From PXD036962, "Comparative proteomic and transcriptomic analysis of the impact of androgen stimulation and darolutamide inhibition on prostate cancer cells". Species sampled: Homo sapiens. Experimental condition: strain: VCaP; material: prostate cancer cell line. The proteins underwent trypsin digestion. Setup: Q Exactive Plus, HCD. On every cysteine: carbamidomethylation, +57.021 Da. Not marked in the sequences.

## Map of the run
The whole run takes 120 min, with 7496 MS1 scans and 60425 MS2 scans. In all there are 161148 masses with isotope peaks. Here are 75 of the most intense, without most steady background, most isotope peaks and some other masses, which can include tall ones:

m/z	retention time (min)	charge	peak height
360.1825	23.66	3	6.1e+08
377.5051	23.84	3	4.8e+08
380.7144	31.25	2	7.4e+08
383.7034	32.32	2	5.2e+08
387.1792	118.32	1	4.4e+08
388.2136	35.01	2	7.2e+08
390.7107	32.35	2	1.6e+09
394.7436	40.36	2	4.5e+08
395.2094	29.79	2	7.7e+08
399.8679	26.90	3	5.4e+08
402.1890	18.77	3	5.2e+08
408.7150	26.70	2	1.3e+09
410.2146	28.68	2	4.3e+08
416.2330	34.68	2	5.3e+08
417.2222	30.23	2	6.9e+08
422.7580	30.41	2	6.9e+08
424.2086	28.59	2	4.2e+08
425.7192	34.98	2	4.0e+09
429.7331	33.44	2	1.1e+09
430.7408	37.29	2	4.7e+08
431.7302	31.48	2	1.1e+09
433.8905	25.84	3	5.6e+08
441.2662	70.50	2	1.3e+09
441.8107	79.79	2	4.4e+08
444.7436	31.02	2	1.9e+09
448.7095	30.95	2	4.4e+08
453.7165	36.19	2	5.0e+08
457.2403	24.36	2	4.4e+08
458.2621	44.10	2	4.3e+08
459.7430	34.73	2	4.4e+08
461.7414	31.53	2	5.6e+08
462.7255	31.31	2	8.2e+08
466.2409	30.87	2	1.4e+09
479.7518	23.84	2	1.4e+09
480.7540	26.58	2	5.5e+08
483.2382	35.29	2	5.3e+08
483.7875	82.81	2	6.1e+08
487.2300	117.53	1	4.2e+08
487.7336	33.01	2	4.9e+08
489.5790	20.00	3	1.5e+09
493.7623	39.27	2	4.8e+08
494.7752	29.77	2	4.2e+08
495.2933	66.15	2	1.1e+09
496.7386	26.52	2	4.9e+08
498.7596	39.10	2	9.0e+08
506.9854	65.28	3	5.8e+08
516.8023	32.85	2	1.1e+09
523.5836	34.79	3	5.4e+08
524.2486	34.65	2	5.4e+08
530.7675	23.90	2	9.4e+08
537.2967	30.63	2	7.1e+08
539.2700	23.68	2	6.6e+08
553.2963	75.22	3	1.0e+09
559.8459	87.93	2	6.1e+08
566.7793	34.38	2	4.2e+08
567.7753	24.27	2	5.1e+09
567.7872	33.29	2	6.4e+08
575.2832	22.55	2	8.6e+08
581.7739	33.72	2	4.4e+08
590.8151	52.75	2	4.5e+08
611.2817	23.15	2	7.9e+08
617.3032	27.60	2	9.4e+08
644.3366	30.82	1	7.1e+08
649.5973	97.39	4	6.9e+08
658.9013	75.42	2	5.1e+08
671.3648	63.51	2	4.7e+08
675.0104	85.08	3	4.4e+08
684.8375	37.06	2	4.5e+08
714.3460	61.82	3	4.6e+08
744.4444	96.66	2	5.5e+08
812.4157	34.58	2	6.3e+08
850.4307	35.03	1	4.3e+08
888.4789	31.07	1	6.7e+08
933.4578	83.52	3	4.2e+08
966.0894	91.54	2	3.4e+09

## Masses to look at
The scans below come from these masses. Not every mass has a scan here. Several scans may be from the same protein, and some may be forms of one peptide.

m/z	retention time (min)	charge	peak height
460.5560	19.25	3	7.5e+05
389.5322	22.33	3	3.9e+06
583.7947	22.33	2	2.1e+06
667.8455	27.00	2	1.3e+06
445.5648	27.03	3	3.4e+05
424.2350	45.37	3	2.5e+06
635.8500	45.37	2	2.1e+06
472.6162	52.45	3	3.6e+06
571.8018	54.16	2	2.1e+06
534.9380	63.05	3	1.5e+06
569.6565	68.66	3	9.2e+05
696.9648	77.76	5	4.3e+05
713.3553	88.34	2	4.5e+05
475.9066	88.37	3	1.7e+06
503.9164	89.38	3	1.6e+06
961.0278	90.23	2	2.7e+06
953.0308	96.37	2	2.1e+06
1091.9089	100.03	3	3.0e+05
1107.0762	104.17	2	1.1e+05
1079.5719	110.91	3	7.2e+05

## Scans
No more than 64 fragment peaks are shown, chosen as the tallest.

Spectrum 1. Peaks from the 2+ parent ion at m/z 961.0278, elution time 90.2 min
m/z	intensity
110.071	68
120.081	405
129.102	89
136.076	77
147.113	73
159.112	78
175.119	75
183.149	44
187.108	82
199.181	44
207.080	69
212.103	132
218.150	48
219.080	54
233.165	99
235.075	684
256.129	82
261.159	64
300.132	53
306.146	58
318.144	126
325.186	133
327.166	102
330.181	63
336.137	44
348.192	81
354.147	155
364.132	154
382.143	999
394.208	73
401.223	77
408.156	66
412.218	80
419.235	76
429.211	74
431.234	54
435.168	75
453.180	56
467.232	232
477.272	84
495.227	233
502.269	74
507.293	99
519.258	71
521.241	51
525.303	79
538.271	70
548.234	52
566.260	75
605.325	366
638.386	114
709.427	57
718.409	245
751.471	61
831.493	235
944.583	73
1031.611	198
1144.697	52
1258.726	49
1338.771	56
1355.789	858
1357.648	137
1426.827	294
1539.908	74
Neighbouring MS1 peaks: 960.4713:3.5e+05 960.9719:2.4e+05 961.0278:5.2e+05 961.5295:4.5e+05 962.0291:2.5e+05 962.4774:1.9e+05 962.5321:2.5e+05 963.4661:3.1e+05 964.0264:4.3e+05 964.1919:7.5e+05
Peaks accounted for: imm(F) (120.081), y1-H2O (129.102), y1 (147.113), a2 (207.080), internal-PN (212.103), y2 (218.150), internal-FI-CO (233.165), b2 (235.075), internal-FI (261.159), b3-CH4SO (318.144), internal-PNL (325.186), internal-SFI-H2O (330.181), internal-SFI (348.192), a3 (354.147), b3-H2O (364.132), b3 (382.143), internal-PNLS (412.218), a4 (467.232), y5 (477.272), b4 (495.227), b5-CH4SO (502.269), internal-PNLSI (525.303), a5 (538.271), b5 (566.260), y7 (605.325), internal-PNLSII (638.386), y8 (718.409), y9 (831.493), y10 (944.583), y11 (1031.611), y12 (1144.697), y13 (1258.726), y14-NH3 (1338.771), y14 (1355.789), y15 (1426.827), y16 (1539.908)
Proposed sequence: M[Oxidation]SFIAPNLSIIIGASTAAK
Reliability: 99%
Source protein: U4/U6 small nuclear ribonucleoprotein Prp31 (PRPF31, Q8WWY3)

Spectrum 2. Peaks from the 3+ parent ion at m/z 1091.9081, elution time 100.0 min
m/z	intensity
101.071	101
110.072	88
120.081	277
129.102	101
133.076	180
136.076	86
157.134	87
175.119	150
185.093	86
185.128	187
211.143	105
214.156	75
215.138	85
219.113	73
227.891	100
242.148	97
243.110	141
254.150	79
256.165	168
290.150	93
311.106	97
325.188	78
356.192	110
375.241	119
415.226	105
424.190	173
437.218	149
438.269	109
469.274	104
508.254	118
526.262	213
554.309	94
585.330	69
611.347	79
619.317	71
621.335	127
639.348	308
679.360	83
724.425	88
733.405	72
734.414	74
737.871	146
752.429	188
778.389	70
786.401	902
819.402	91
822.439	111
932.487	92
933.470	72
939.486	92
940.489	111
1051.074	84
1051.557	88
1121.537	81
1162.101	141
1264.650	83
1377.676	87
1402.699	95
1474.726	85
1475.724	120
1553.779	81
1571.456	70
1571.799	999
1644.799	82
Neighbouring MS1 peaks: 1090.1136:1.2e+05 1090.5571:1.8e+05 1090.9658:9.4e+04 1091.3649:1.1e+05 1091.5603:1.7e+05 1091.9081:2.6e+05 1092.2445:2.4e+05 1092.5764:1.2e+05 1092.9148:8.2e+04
Peaks accounted for: imm(Q) (101.071), imm(H) (110.072), imm(F) (120.081), imm(Y) (136.076), a2 (157.134), y1 (175.119), internal-PS (185.093), b2 (185.128), internal-LP (211.143), internal-QI-CO (214.156), internal-AF (219.113), internal-QI (242.148), internal-GGQ (243.110), b3 (256.165), internal-AAF (290.150), internal-GGQI (356.192), internal-AAFF (437.218), internal-PSVGGQ (526.262), y4 (554.309), b6 (621.335), y13++ (737.871), y14++ (786.401), b8-H2O (819.402), b9-H2O (932.487), y8 (939.486), y8 isotope (940.489), y22++ (1162.101), y12 (1377.676), y13 (1474.726), b15 (1475.724), y14-H2O (1553.779), y14 (1571.799)
Proposed sequence: IAAFFAESLPSVGGQIIPPAGYFSQVAEHIR picked at isotope +1
Reliability: 90%
Source protein: 5-phosphohydroxy-L-lysine phospho-lyase (PHYKPL, Q8IUZ5)

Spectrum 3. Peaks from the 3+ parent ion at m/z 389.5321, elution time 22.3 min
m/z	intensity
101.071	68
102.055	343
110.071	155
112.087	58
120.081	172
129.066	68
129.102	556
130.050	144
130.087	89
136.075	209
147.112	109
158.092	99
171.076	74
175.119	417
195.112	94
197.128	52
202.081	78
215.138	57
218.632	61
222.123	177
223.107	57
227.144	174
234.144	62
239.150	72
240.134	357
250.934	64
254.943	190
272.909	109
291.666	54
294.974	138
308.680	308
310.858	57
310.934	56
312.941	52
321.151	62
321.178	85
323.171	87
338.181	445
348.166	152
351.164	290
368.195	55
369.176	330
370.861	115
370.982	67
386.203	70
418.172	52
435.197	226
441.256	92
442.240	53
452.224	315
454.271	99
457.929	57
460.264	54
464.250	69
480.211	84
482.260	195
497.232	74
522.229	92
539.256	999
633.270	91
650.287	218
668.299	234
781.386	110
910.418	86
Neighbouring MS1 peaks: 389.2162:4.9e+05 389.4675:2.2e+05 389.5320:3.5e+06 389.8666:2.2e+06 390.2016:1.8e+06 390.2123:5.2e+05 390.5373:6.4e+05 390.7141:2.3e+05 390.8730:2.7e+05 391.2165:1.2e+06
Peaks accounted for: a1 (101.071), imm(E) (102.055), imm(R-NH3) (112.087), b2-H2O++ (120.081), imm(Y) (136.075), y1-NH3 (158.092), y1 (175.119), internal-SN (202.081), b2-H2O (239.150), b2-NH3 (240.134), y2-NH3 (321.151), y2 (338.181), b3-H2O (368.195), b3-NH3 (369.176), b3 (386.203), y3-NH3 (435.197), y3 (452.224), b4-NH3 (482.260), y4-NH3 (522.229), y4 (539.256), y5-H2O (650.287), y5 (668.299), y6 (781.386), y7 (910.418)
Proposed sequence: QKELESNYR
Reliability: 99%
Source protein: Protein OS-9 (OS9, Q13438)

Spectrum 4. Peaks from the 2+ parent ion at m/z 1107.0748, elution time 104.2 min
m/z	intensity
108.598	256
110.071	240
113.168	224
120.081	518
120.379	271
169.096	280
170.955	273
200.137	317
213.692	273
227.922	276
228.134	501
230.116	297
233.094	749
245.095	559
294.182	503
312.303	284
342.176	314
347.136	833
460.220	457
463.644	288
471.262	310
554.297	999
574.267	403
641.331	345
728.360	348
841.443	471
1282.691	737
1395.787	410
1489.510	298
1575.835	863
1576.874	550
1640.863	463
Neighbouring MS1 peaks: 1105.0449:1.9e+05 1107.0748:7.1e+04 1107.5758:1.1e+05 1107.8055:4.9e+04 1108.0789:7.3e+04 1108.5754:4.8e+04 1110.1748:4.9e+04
Peaks accounted for: imm(F) (120.081), internal-NL-CO (200.137), internal-NL (228.134), b2 (233.094), internal-PM[Oxidation] (245.095), y2 (294.182), internal-NLN (342.176), b3 (347.136), b4 (460.220), internal-PM[Oxidation]IL (471.262), y4 (554.297), b5 (574.267), y5 (641.331), y6 (728.360), y7 (841.443), y11 (1282.691), y12 (1395.787)
Proposed sequence: TMNLNPM[Oxidation]ILTNILSSPYFK
Reliability: 99%
Source protein: Pre-mRNA-splicing factor 38B (PRPF38B, Q5VTL8)

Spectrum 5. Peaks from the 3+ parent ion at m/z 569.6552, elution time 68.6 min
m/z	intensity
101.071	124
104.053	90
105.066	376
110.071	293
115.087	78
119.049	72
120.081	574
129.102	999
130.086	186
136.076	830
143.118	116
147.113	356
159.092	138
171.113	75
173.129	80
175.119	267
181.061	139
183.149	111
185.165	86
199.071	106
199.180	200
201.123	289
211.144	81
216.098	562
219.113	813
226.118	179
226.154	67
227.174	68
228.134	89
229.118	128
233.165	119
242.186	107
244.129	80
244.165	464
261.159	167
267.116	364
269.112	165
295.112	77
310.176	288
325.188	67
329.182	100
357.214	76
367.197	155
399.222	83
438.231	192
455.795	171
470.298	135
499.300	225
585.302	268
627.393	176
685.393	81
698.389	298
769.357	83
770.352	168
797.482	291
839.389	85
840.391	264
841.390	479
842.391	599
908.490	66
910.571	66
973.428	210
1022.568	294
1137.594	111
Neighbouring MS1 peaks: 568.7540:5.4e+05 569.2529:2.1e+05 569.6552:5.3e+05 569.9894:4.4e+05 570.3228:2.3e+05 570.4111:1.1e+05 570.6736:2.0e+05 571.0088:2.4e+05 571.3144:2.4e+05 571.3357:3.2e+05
Peaks accounted for: imm(Q) (101.071), imm(F) (120.081), y1-H2O (129.102), y1-NH3 (130.086), imm(Y) (136.076), y1 (147.113), b2-NH3 (199.071), b2 (216.098), y2 (310.176), internal-PQV (325.188), b3 (329.182), internal-LKD (357.214), y3 (367.197), y4 (438.231), internal-LLKD (470.298), y5 (585.302), b6 (685.393), y6 (698.389), y8-NH3 (908.490), y9 (1022.568), y10 (1137.594)
Proposed sequence: SQLLKDPQVLFAGYK
Reliability: 99%
Source protein: DNA-directed RNA polymerase II subunit RPB11-b2 (POLR2J3, Q9H1A7) (or a close relative)

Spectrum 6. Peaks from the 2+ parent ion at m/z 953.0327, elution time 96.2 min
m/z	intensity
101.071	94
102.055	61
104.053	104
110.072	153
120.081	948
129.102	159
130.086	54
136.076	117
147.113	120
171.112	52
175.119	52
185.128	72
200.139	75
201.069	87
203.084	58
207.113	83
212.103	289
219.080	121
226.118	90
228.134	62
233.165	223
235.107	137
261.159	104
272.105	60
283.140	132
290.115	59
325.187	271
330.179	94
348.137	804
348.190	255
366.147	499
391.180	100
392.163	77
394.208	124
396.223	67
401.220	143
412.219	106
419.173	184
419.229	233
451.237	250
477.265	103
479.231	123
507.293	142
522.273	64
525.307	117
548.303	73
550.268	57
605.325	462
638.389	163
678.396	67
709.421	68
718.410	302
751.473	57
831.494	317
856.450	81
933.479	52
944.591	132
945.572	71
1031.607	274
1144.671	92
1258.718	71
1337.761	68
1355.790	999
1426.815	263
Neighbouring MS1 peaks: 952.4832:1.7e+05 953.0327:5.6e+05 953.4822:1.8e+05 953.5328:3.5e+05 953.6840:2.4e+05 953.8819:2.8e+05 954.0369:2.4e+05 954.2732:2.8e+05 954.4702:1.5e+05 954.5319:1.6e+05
Relative to scan 1, the neutral mass is about 15.99 Da lighter. Recurring here: that scan's y1, y5, y7, y8, y9, y11, y14 and y15. Moved by the same mass: scan 1's b2 to 219.080, b3 to 366.147, b4 to 479.231, b5 to 550.268.
Peaks accounted for: imm(M) (104.053), imm(F) (120.081), y1-H2O (129.102), y1-NH3 (130.086), y1 (147.113), internal-IG (171.112), internal-IA (185.128), y2-H2O (200.139), b2-H2O (201.069), internal-SF-CO (207.113), internal-PN (212.103), b2 (219.080), internal-NL (228.134), internal-FI-CO (233.165), internal-SF (235.107), internal-FI (261.159), internal-APN (283.140), internal-PNL (325.187), internal-SFI-H2O (330.179), b3-H2O (348.137), internal-SFI (348.190), b3 (366.147), internal-IAPN (396.223), internal-PNLS (412.219), internal-SFIA (419.229), a4 (451.237), y5 (477.265), b4 (479.231), a5 (522.273), y6 (548.303), b5 (550.268), y7 (605.325), internal-PNLSII (638.389), y14++ (678.396), y8 (718.410), y9 (831.494), y11 (1031.607), y14-H2O (1337.761), y14 (1355.790), y15 (1426.815)
Proposed sequence: MSFIAPNLSIIIGASTAAK
Reliability: 99%
Source protein: U4/U6 small nuclear ribonucleoprotein Prp31 (PRPF31, Q8WWY3)

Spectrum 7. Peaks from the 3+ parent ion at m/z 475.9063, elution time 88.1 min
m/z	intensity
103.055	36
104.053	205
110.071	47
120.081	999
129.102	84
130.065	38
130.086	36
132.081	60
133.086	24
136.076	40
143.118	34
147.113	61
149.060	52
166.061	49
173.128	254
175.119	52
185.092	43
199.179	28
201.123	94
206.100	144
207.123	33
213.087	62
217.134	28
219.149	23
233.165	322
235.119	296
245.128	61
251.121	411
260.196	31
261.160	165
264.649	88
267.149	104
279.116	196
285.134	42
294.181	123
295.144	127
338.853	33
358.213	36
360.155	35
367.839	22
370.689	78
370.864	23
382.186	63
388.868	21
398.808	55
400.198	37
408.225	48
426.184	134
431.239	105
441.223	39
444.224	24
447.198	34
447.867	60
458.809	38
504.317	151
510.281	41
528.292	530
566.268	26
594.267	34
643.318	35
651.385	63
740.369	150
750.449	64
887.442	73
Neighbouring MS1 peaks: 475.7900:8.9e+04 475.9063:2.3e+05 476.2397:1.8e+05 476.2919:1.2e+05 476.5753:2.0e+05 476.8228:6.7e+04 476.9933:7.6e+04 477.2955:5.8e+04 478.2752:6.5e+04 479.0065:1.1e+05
Peaks accounted for: imm(M) (104.053), imm(H) (110.071), imm(F) (120.081), y1-H2O (129.102), y1-NH3 (130.086), y1 (147.113), internal-PD-CO (185.092), internal-PH-CO (207.123), internal-PD (213.087), internal-FP-CO (217.134), internal-FL-CO (233.165), internal-PH (235.119), internal-FP (245.128), a2 (251.121), internal-FL (261.160), y4++ (264.649), internal-FF-CO (267.149), b2 (279.116), internal-HF (285.134), y2 (294.181), internal-FF (295.144), internal-LFP (358.213), internal-FPD (360.155), y6++ (370.689), internal-PHF (382.186), internal-FFL (408.225), b3 (426.184), y3 (431.239), y7++ (444.224), internal-PDPH (447.198), y4-H2O (510.281), y4 (528.292), internal-PDPHF (594.267), y5 (643.318), y6 (740.369), y7 (887.442)
Proposed sequence: MFFLFPDPHFK
Reliability: 99%
Source protein: tRNA (guanine-N(7)-)-methyltransferase (METTL1, Q9UBP6)

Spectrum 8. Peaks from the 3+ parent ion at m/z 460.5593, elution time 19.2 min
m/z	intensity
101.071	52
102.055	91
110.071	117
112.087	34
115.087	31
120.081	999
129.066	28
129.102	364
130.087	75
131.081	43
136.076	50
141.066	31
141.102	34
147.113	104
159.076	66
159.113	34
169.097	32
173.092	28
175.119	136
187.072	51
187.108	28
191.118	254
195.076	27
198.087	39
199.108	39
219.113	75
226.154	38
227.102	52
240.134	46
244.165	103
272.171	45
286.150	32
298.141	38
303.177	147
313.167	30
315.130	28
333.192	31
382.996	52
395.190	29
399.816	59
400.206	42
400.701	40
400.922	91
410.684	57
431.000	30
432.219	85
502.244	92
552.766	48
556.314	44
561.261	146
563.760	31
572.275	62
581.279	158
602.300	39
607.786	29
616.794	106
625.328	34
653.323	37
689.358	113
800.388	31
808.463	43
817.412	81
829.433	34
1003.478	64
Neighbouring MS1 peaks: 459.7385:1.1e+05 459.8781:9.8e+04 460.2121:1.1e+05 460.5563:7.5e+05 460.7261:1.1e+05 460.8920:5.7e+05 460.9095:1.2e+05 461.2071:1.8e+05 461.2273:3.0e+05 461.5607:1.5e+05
Peaks accounted for: imm(Q) (101.071), imm(E) (102.055), imm(R-NH3) (112.087), imm(F) (120.081), internal-AG (129.066), internal-GT-CO (131.081), internal-GT-H2O (141.066), internal-GT (159.076), y1 (175.119), internal-GE (187.072), a2 (191.118), b2 (219.113), y2-NH3 (286.150), y2 (303.177), internal-GEQ (315.130), y6-H2O++ (400.206), y6-NH3++ (400.701), y3 (432.219), y8++ (502.244), y9++ (552.766), y4 (561.261), y10-H2O++ (572.275), y10++ (581.279), y11-H2O++ (607.786), y11++ (616.794), y5 (689.358), y6-NH3 (800.388), y6 (817.412), y8 (1003.478)
Proposed sequence: FAGTGEQKEEQR
Reliability: 99%
Source protein: Deoxyribonuclease TATDN3 (TATDN3, Q17R31)

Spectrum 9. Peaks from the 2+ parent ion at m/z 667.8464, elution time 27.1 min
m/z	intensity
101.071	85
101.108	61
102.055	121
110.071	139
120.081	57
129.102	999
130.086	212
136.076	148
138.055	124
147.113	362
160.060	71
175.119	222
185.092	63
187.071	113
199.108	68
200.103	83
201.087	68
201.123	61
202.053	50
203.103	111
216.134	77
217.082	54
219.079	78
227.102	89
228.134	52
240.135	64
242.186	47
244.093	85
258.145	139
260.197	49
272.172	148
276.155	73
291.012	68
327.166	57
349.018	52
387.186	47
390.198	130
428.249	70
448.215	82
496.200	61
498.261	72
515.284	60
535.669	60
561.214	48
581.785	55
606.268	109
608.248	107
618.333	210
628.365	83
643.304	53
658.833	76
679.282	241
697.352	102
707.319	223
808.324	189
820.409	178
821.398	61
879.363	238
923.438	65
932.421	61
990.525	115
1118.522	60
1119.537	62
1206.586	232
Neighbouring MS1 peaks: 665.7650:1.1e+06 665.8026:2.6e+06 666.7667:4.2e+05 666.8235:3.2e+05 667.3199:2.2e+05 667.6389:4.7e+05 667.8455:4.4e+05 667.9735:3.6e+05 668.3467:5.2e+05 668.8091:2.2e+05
Peaks accounted for: a1 (101.108), imm(E) (102.055), y1-H2O (129.102), y1-NH3 (130.086), y1 (147.113), b2-NH3 (199.108), b2 (216.134), y2-H2O (258.145), y2 (276.155), b3-H2O (327.166), internal-SEGL (387.186), y3 (390.198), b5-NH3 (498.261), b5 (515.284), y5 (606.268), b6 (628.365), prec-H2O++ (658.833), y6 (707.319), y7 (820.409), y10 (1119.537), y11 (1206.586)
Proposed sequence: KSEGLITSENEK
Reliability: 99%
Source protein: Tyrosine-protein phosphatase non-receptor type 12 (PTPN12, Q05209)

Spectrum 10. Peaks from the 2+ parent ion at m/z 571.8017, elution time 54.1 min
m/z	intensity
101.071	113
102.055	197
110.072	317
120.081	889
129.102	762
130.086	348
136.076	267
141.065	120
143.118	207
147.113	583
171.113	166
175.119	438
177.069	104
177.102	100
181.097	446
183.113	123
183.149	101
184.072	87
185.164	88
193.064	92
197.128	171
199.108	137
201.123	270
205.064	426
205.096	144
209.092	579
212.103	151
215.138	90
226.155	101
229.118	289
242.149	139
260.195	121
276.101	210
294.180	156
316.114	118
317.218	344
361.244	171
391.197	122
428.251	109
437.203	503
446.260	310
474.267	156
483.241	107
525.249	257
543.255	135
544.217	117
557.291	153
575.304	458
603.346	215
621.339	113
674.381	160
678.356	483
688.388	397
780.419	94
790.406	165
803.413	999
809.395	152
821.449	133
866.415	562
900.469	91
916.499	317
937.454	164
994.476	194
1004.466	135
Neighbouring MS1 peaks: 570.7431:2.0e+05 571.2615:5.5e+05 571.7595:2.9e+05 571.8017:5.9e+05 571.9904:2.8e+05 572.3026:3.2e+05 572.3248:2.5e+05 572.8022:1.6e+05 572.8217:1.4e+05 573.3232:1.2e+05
Peaks accounted for: a1 (102.055), y1-H2O (129.102), y1-NH3 (130.086), y1 (147.113), a2 (199.108), b2-H2O (209.092), y2 (260.195), internal-EEG (316.114), y3 (317.218), y4-H2O (428.251), b4-H2O (437.203), y4 (446.260), y5-H2O (557.291), y5 (575.304), y6 (688.388), y7 (803.413), y8 (916.499)
Proposed sequence: EPIDIEEGIK
Reliability: 99%
Source protein: Succinate--CoA ligase [ADP-forming] subunit beta, mitochondrial (SUCLA2, Q9P2R7)
Likely also present: M[Oxidation]GAGMGFGLER, charge 2, m/z 571.26; its peaks: y1 (175.119), b2 (205.064), b3 (276.101), y4 (474.267), y5 (621.339), y6 (678.356), y7 (809.395), y8 (866.415), y9 (937.454), y10 (994.476)

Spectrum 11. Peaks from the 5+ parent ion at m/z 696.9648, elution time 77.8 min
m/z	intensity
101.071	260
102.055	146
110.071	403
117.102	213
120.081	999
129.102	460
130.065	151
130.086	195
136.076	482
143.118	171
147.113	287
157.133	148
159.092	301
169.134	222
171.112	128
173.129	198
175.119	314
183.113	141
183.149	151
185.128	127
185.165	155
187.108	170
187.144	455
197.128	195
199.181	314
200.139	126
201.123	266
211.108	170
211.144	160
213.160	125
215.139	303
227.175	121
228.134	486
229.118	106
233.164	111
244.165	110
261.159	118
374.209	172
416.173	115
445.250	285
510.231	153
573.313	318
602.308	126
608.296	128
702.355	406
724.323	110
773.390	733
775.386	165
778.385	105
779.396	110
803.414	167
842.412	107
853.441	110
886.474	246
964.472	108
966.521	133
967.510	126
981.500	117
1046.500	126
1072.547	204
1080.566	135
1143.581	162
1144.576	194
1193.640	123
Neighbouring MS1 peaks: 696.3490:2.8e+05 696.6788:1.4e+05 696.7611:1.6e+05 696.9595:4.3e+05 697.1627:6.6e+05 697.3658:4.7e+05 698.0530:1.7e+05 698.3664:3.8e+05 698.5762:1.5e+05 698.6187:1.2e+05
Peaks accounted for: imm(Q) (101.071), imm(E) (102.055), imm(H) (110.071), imm(F) (120.081), internal-VA-CO (143.118), internal-LA-CO (157.133), imm(W) (159.092), internal-PV-CO (169.134), internal-VA (171.112), y1 (175.119), internal-IP-CO (183.149), internal-LA (185.128), internal-SV (187.108), internal-PV (197.128), internal-LI-CO (199.181), a2 (200.139), b2-NH3 (211.108), internal-IP (211.144), internal-LI (227.175), b2 (228.134), internal-LF-CO (233.164), internal-LF (261.159), y3 (374.209), y4 (445.250), y5 (573.313), y6 (702.355), y7 (773.390), y14-H2O++ (775.386), b22+++ (803.414), y8 (886.474), b8 (967.510), y9 (1072.547), b9 (1080.566), y10 (1143.581), y10 isotope (1144.576)
Proposed sequence: VQVQDHLFLIPVPHSSDTHSVAWLAEQAAQR picked at isotope +1
Reliability: 90%
Source protein: Tonsoku-like protein (TONSL, Q96HA7)

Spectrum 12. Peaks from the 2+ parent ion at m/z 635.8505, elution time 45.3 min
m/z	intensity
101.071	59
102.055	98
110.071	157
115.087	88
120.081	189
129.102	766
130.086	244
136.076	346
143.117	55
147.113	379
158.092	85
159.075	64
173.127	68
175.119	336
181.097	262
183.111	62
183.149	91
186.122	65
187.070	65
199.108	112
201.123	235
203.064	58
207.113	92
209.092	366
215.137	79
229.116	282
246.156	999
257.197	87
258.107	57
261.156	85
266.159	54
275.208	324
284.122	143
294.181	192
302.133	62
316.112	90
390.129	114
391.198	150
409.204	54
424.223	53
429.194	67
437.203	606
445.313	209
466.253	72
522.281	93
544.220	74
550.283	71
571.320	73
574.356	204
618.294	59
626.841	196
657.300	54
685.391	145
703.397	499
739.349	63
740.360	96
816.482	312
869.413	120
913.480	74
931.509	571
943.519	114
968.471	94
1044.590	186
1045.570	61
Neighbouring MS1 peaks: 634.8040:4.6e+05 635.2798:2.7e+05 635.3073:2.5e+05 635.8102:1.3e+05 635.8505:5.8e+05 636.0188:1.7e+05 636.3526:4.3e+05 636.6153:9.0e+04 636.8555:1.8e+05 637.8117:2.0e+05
Compared with scan 10, this peptide measures about 128.10 Da heavier. Recurring here: scan 10's y1. Moved by the same mass: scan 10's y3 to 445.313 (y4 here), y4 to 574.356 (y5 here), y5 to 703.397 (y6 here), y6 to 816.482 (y7 here), y7 to 931.509 (y8 here).
Peaks accounted for: a1 (102.055), y1-H2O (129.102), y1-NH3 (130.086), y1 (147.113), internal-EG-CO (159.075), internal-EG (187.070), a2 (199.108), internal-ID-CO (201.123), b2-H2O (209.092), internal-ID (229.116), y2-H2O (257.197), y2 (275.208), internal-EEG (316.112), b4-H2O (437.203), y4 (445.313), y8++ (466.253), b5-H2O (550.283), y10++ (571.320), y5 (574.356), prec-H2O++ (626.841), y6-H2O (685.391), y6 (703.397), y7 (816.482), y8 (931.509), y9 (1044.590)
Proposed sequence: EPIDIEEGIKK
Reliability: 99%
Source protein: Succinate--CoA ligase [ADP-forming] subunit beta, mitochondrial (SUCLA2, Q9P2R7)

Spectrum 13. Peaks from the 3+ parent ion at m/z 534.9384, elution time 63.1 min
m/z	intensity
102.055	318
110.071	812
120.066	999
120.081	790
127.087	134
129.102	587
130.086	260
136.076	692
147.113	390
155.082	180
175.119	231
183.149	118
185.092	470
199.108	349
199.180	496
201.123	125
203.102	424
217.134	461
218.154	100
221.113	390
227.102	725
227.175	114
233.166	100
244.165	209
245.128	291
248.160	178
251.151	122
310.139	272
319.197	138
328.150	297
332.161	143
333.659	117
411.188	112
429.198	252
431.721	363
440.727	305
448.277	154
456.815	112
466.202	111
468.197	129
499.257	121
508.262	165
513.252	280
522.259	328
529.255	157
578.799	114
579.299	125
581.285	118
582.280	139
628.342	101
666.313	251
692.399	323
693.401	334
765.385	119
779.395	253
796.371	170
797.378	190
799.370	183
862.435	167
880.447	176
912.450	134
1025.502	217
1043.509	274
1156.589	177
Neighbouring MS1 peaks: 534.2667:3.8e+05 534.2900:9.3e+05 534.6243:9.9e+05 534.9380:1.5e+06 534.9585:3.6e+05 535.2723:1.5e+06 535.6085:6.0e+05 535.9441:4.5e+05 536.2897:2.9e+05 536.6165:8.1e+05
Peaks accounted for: y1-H2O (102.055), imm(H) (110.071), y1 (120.066), imm(F) (120.081), imm(Y) (136.076), internal-PE-CO (199.108), y2-H2O (203.102), a2 (217.134), y2 (221.113), internal-PE (227.102), b2 (245.128), internal-HL (251.151), internal-PET-H2O (310.139), internal-PET (328.150), b5++ (333.659), y4-H2O (429.198), b7-H2O++ (431.721), b7++ (440.727), b8-H2O++ (513.252), b8++ (522.259), b4 (529.255), b9++ (578.799), b9++ isotope (579.299), b5 (666.313), b6 (779.395), b7-H2O (862.435), b7 (880.447), b8-H2O (1025.502), b8 (1043.509), b9 (1156.589)
Proposed sequence: PFFHHLTYLPETT
Reliability: 99%
Source protein: PMS1 protein homolog 1 (PMS1, P54277)

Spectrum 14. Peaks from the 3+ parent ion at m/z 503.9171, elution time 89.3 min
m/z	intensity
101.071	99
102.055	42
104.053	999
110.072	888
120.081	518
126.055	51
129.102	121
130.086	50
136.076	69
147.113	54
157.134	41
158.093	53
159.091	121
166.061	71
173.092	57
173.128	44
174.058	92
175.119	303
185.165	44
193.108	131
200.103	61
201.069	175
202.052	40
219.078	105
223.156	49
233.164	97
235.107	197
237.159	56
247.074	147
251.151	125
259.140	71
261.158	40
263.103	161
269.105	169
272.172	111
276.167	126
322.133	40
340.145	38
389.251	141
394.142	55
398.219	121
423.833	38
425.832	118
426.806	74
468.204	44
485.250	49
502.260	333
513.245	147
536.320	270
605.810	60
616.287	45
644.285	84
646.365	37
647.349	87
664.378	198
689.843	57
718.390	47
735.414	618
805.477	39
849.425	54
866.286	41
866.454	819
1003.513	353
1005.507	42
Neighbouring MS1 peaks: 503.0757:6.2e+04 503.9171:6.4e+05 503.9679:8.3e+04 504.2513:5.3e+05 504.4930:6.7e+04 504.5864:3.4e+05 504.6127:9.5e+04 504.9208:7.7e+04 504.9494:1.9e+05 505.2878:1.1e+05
Peaks accounted for: imm(Q) (101.071), imm(M) (104.053), imm(H) (110.072), imm(F) (120.081), y1-NH3 (158.093), y1 (175.119), internal-AQ (200.103), a2 (219.078), internal-IH-CO (223.156), internal-FI-CO (233.164), internal-DF-CO (235.107), b2 (247.074), internal-IH (251.151), y2-NH3 (259.140), internal-FI (261.158), internal-DF (263.103), internal-HM (269.105), y2 (276.167), internal-HMA (340.145), y3 (389.251), b3 (394.142), internal-FIH (398.219), internal-HMAQ (468.204), y8++ (502.260), internal-DFIH (513.245), y4 (536.320), a5 (616.287), b5 (644.285), y5-H2O (646.365), y5-NH3 (647.349), y5 (664.378), y11++ (689.843), y6-NH3 (718.390), y6 (735.414), y7-NH3 (849.425), y7 (866.454), y8 (1003.513)
Proposed sequence: MDFIHMAQFLTR
Reliability: 99%
Source protein: TBC1 domain family member 14 (TBC1D14, Q9P2M4)

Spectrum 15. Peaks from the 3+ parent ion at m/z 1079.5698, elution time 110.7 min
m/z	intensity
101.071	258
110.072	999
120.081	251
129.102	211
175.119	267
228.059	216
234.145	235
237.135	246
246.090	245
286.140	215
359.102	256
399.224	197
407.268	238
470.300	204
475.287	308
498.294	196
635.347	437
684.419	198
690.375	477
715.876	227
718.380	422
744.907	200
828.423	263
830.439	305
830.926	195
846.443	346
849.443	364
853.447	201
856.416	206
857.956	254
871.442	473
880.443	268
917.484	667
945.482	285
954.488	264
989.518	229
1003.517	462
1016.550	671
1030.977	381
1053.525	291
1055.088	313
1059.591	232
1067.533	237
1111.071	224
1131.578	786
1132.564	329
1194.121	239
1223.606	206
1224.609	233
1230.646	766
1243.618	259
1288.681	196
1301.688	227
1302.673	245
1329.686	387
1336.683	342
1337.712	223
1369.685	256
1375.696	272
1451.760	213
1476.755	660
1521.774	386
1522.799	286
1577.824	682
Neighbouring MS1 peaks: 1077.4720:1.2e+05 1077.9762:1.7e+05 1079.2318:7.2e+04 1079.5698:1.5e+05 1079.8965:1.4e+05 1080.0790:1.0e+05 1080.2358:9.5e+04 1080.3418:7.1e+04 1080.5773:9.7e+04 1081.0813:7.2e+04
Peaks accounted for: imm(Q) (101.071), imm(H) (110.072), imm(F) (120.081), y1 (175.119), internal-VH (237.135), internal-DLG (286.140), b4 (399.224), a5 (470.300), b5 (498.294), b6 (635.347), y7 (718.380), y8-H2O (828.423), b16++ (830.439), y8 (846.443), b8 (849.443), y16++ (857.956), y9 (917.484), b18-H2O++ (945.482), b18++ (954.488), y10 (1016.550), b10 (1053.525), b21++ (1111.071), y11 (1131.578), y12 (1230.646), y24-NH3++ (1243.618), b25++ (1288.681), y25++ (1301.688), y13 (1329.686), b14 (1451.760), y14 (1476.755), b15 (1522.799), y15 (1577.824)
Proposed sequence: IDLGVHVDGFIAN[Deamidated]VAHTFVVDVAQGTQVTGR
Reliability: 85%
Source protein: Proliferation-associated protein 2G4 (PA2G4, Q9UQ80)

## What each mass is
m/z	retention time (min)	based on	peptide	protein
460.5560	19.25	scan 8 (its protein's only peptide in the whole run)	FAGTGEQKEEQR	TATDN3 (rests on one peptide)
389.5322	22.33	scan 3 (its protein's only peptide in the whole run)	QKELESNYR	OS9 (rests on one peptide)
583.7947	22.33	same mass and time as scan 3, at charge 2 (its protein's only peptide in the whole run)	QKELESNYR	OS9 (rests on one peptide)
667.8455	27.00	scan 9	KSEGLITSENEK	PTPN12
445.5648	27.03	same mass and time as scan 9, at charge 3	KSEGLITSENEK	PTPN12
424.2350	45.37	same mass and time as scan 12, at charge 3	EPIDIEEGIKK	SUCLA2
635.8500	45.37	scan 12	EPIDIEEGIKK	SUCLA2
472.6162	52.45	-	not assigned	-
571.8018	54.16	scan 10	EPIDIEEGIK	SUCLA2
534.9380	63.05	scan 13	PFFHHLTYLPETT	PMS1
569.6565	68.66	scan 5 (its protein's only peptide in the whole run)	SQLLKDPQVLFAGYK	POLR2J3 (or a close relative) (rests on one peptide)
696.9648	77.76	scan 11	VQVQDHLFLIPVPHSSDTHSVAWLAEQAAQR picked at isotope +1	TONSL
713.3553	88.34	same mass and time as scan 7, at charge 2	MFFLFPDPHFK	METTL1
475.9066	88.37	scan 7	MFFLFPDPHFK	METTL1
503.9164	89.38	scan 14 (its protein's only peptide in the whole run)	MDFIHMAQFLTR	TBC1D14 (rests on one peptide)
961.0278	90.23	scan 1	M[Oxidation]SFIAPNLSIIIGASTAAK	PRPF31
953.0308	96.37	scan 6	MSFIAPNLSIIIGASTAAK	PRPF31
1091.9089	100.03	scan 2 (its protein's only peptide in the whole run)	IAAFFAESLPSVGGQIIPPAGYFSQVAEHIR picked at isotope +1	PHYKPL (rests on one peptide)
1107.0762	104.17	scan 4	TMNLNPM[Oxidation]ILTNILSSPYFK	PRPF38B
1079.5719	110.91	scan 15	IDLGVHVDGFIAN[Deamidated]VAHTFVVDVAQGTQVTGR	PA2G4

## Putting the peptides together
- Scans 10 and 12: 2 peptides of Succinate--CoA ligase [ADP-forming] subunit beta, mitochondrial (SUCLA2, Q9P2R7). These scans cover residues 206-216 of its 463 residues.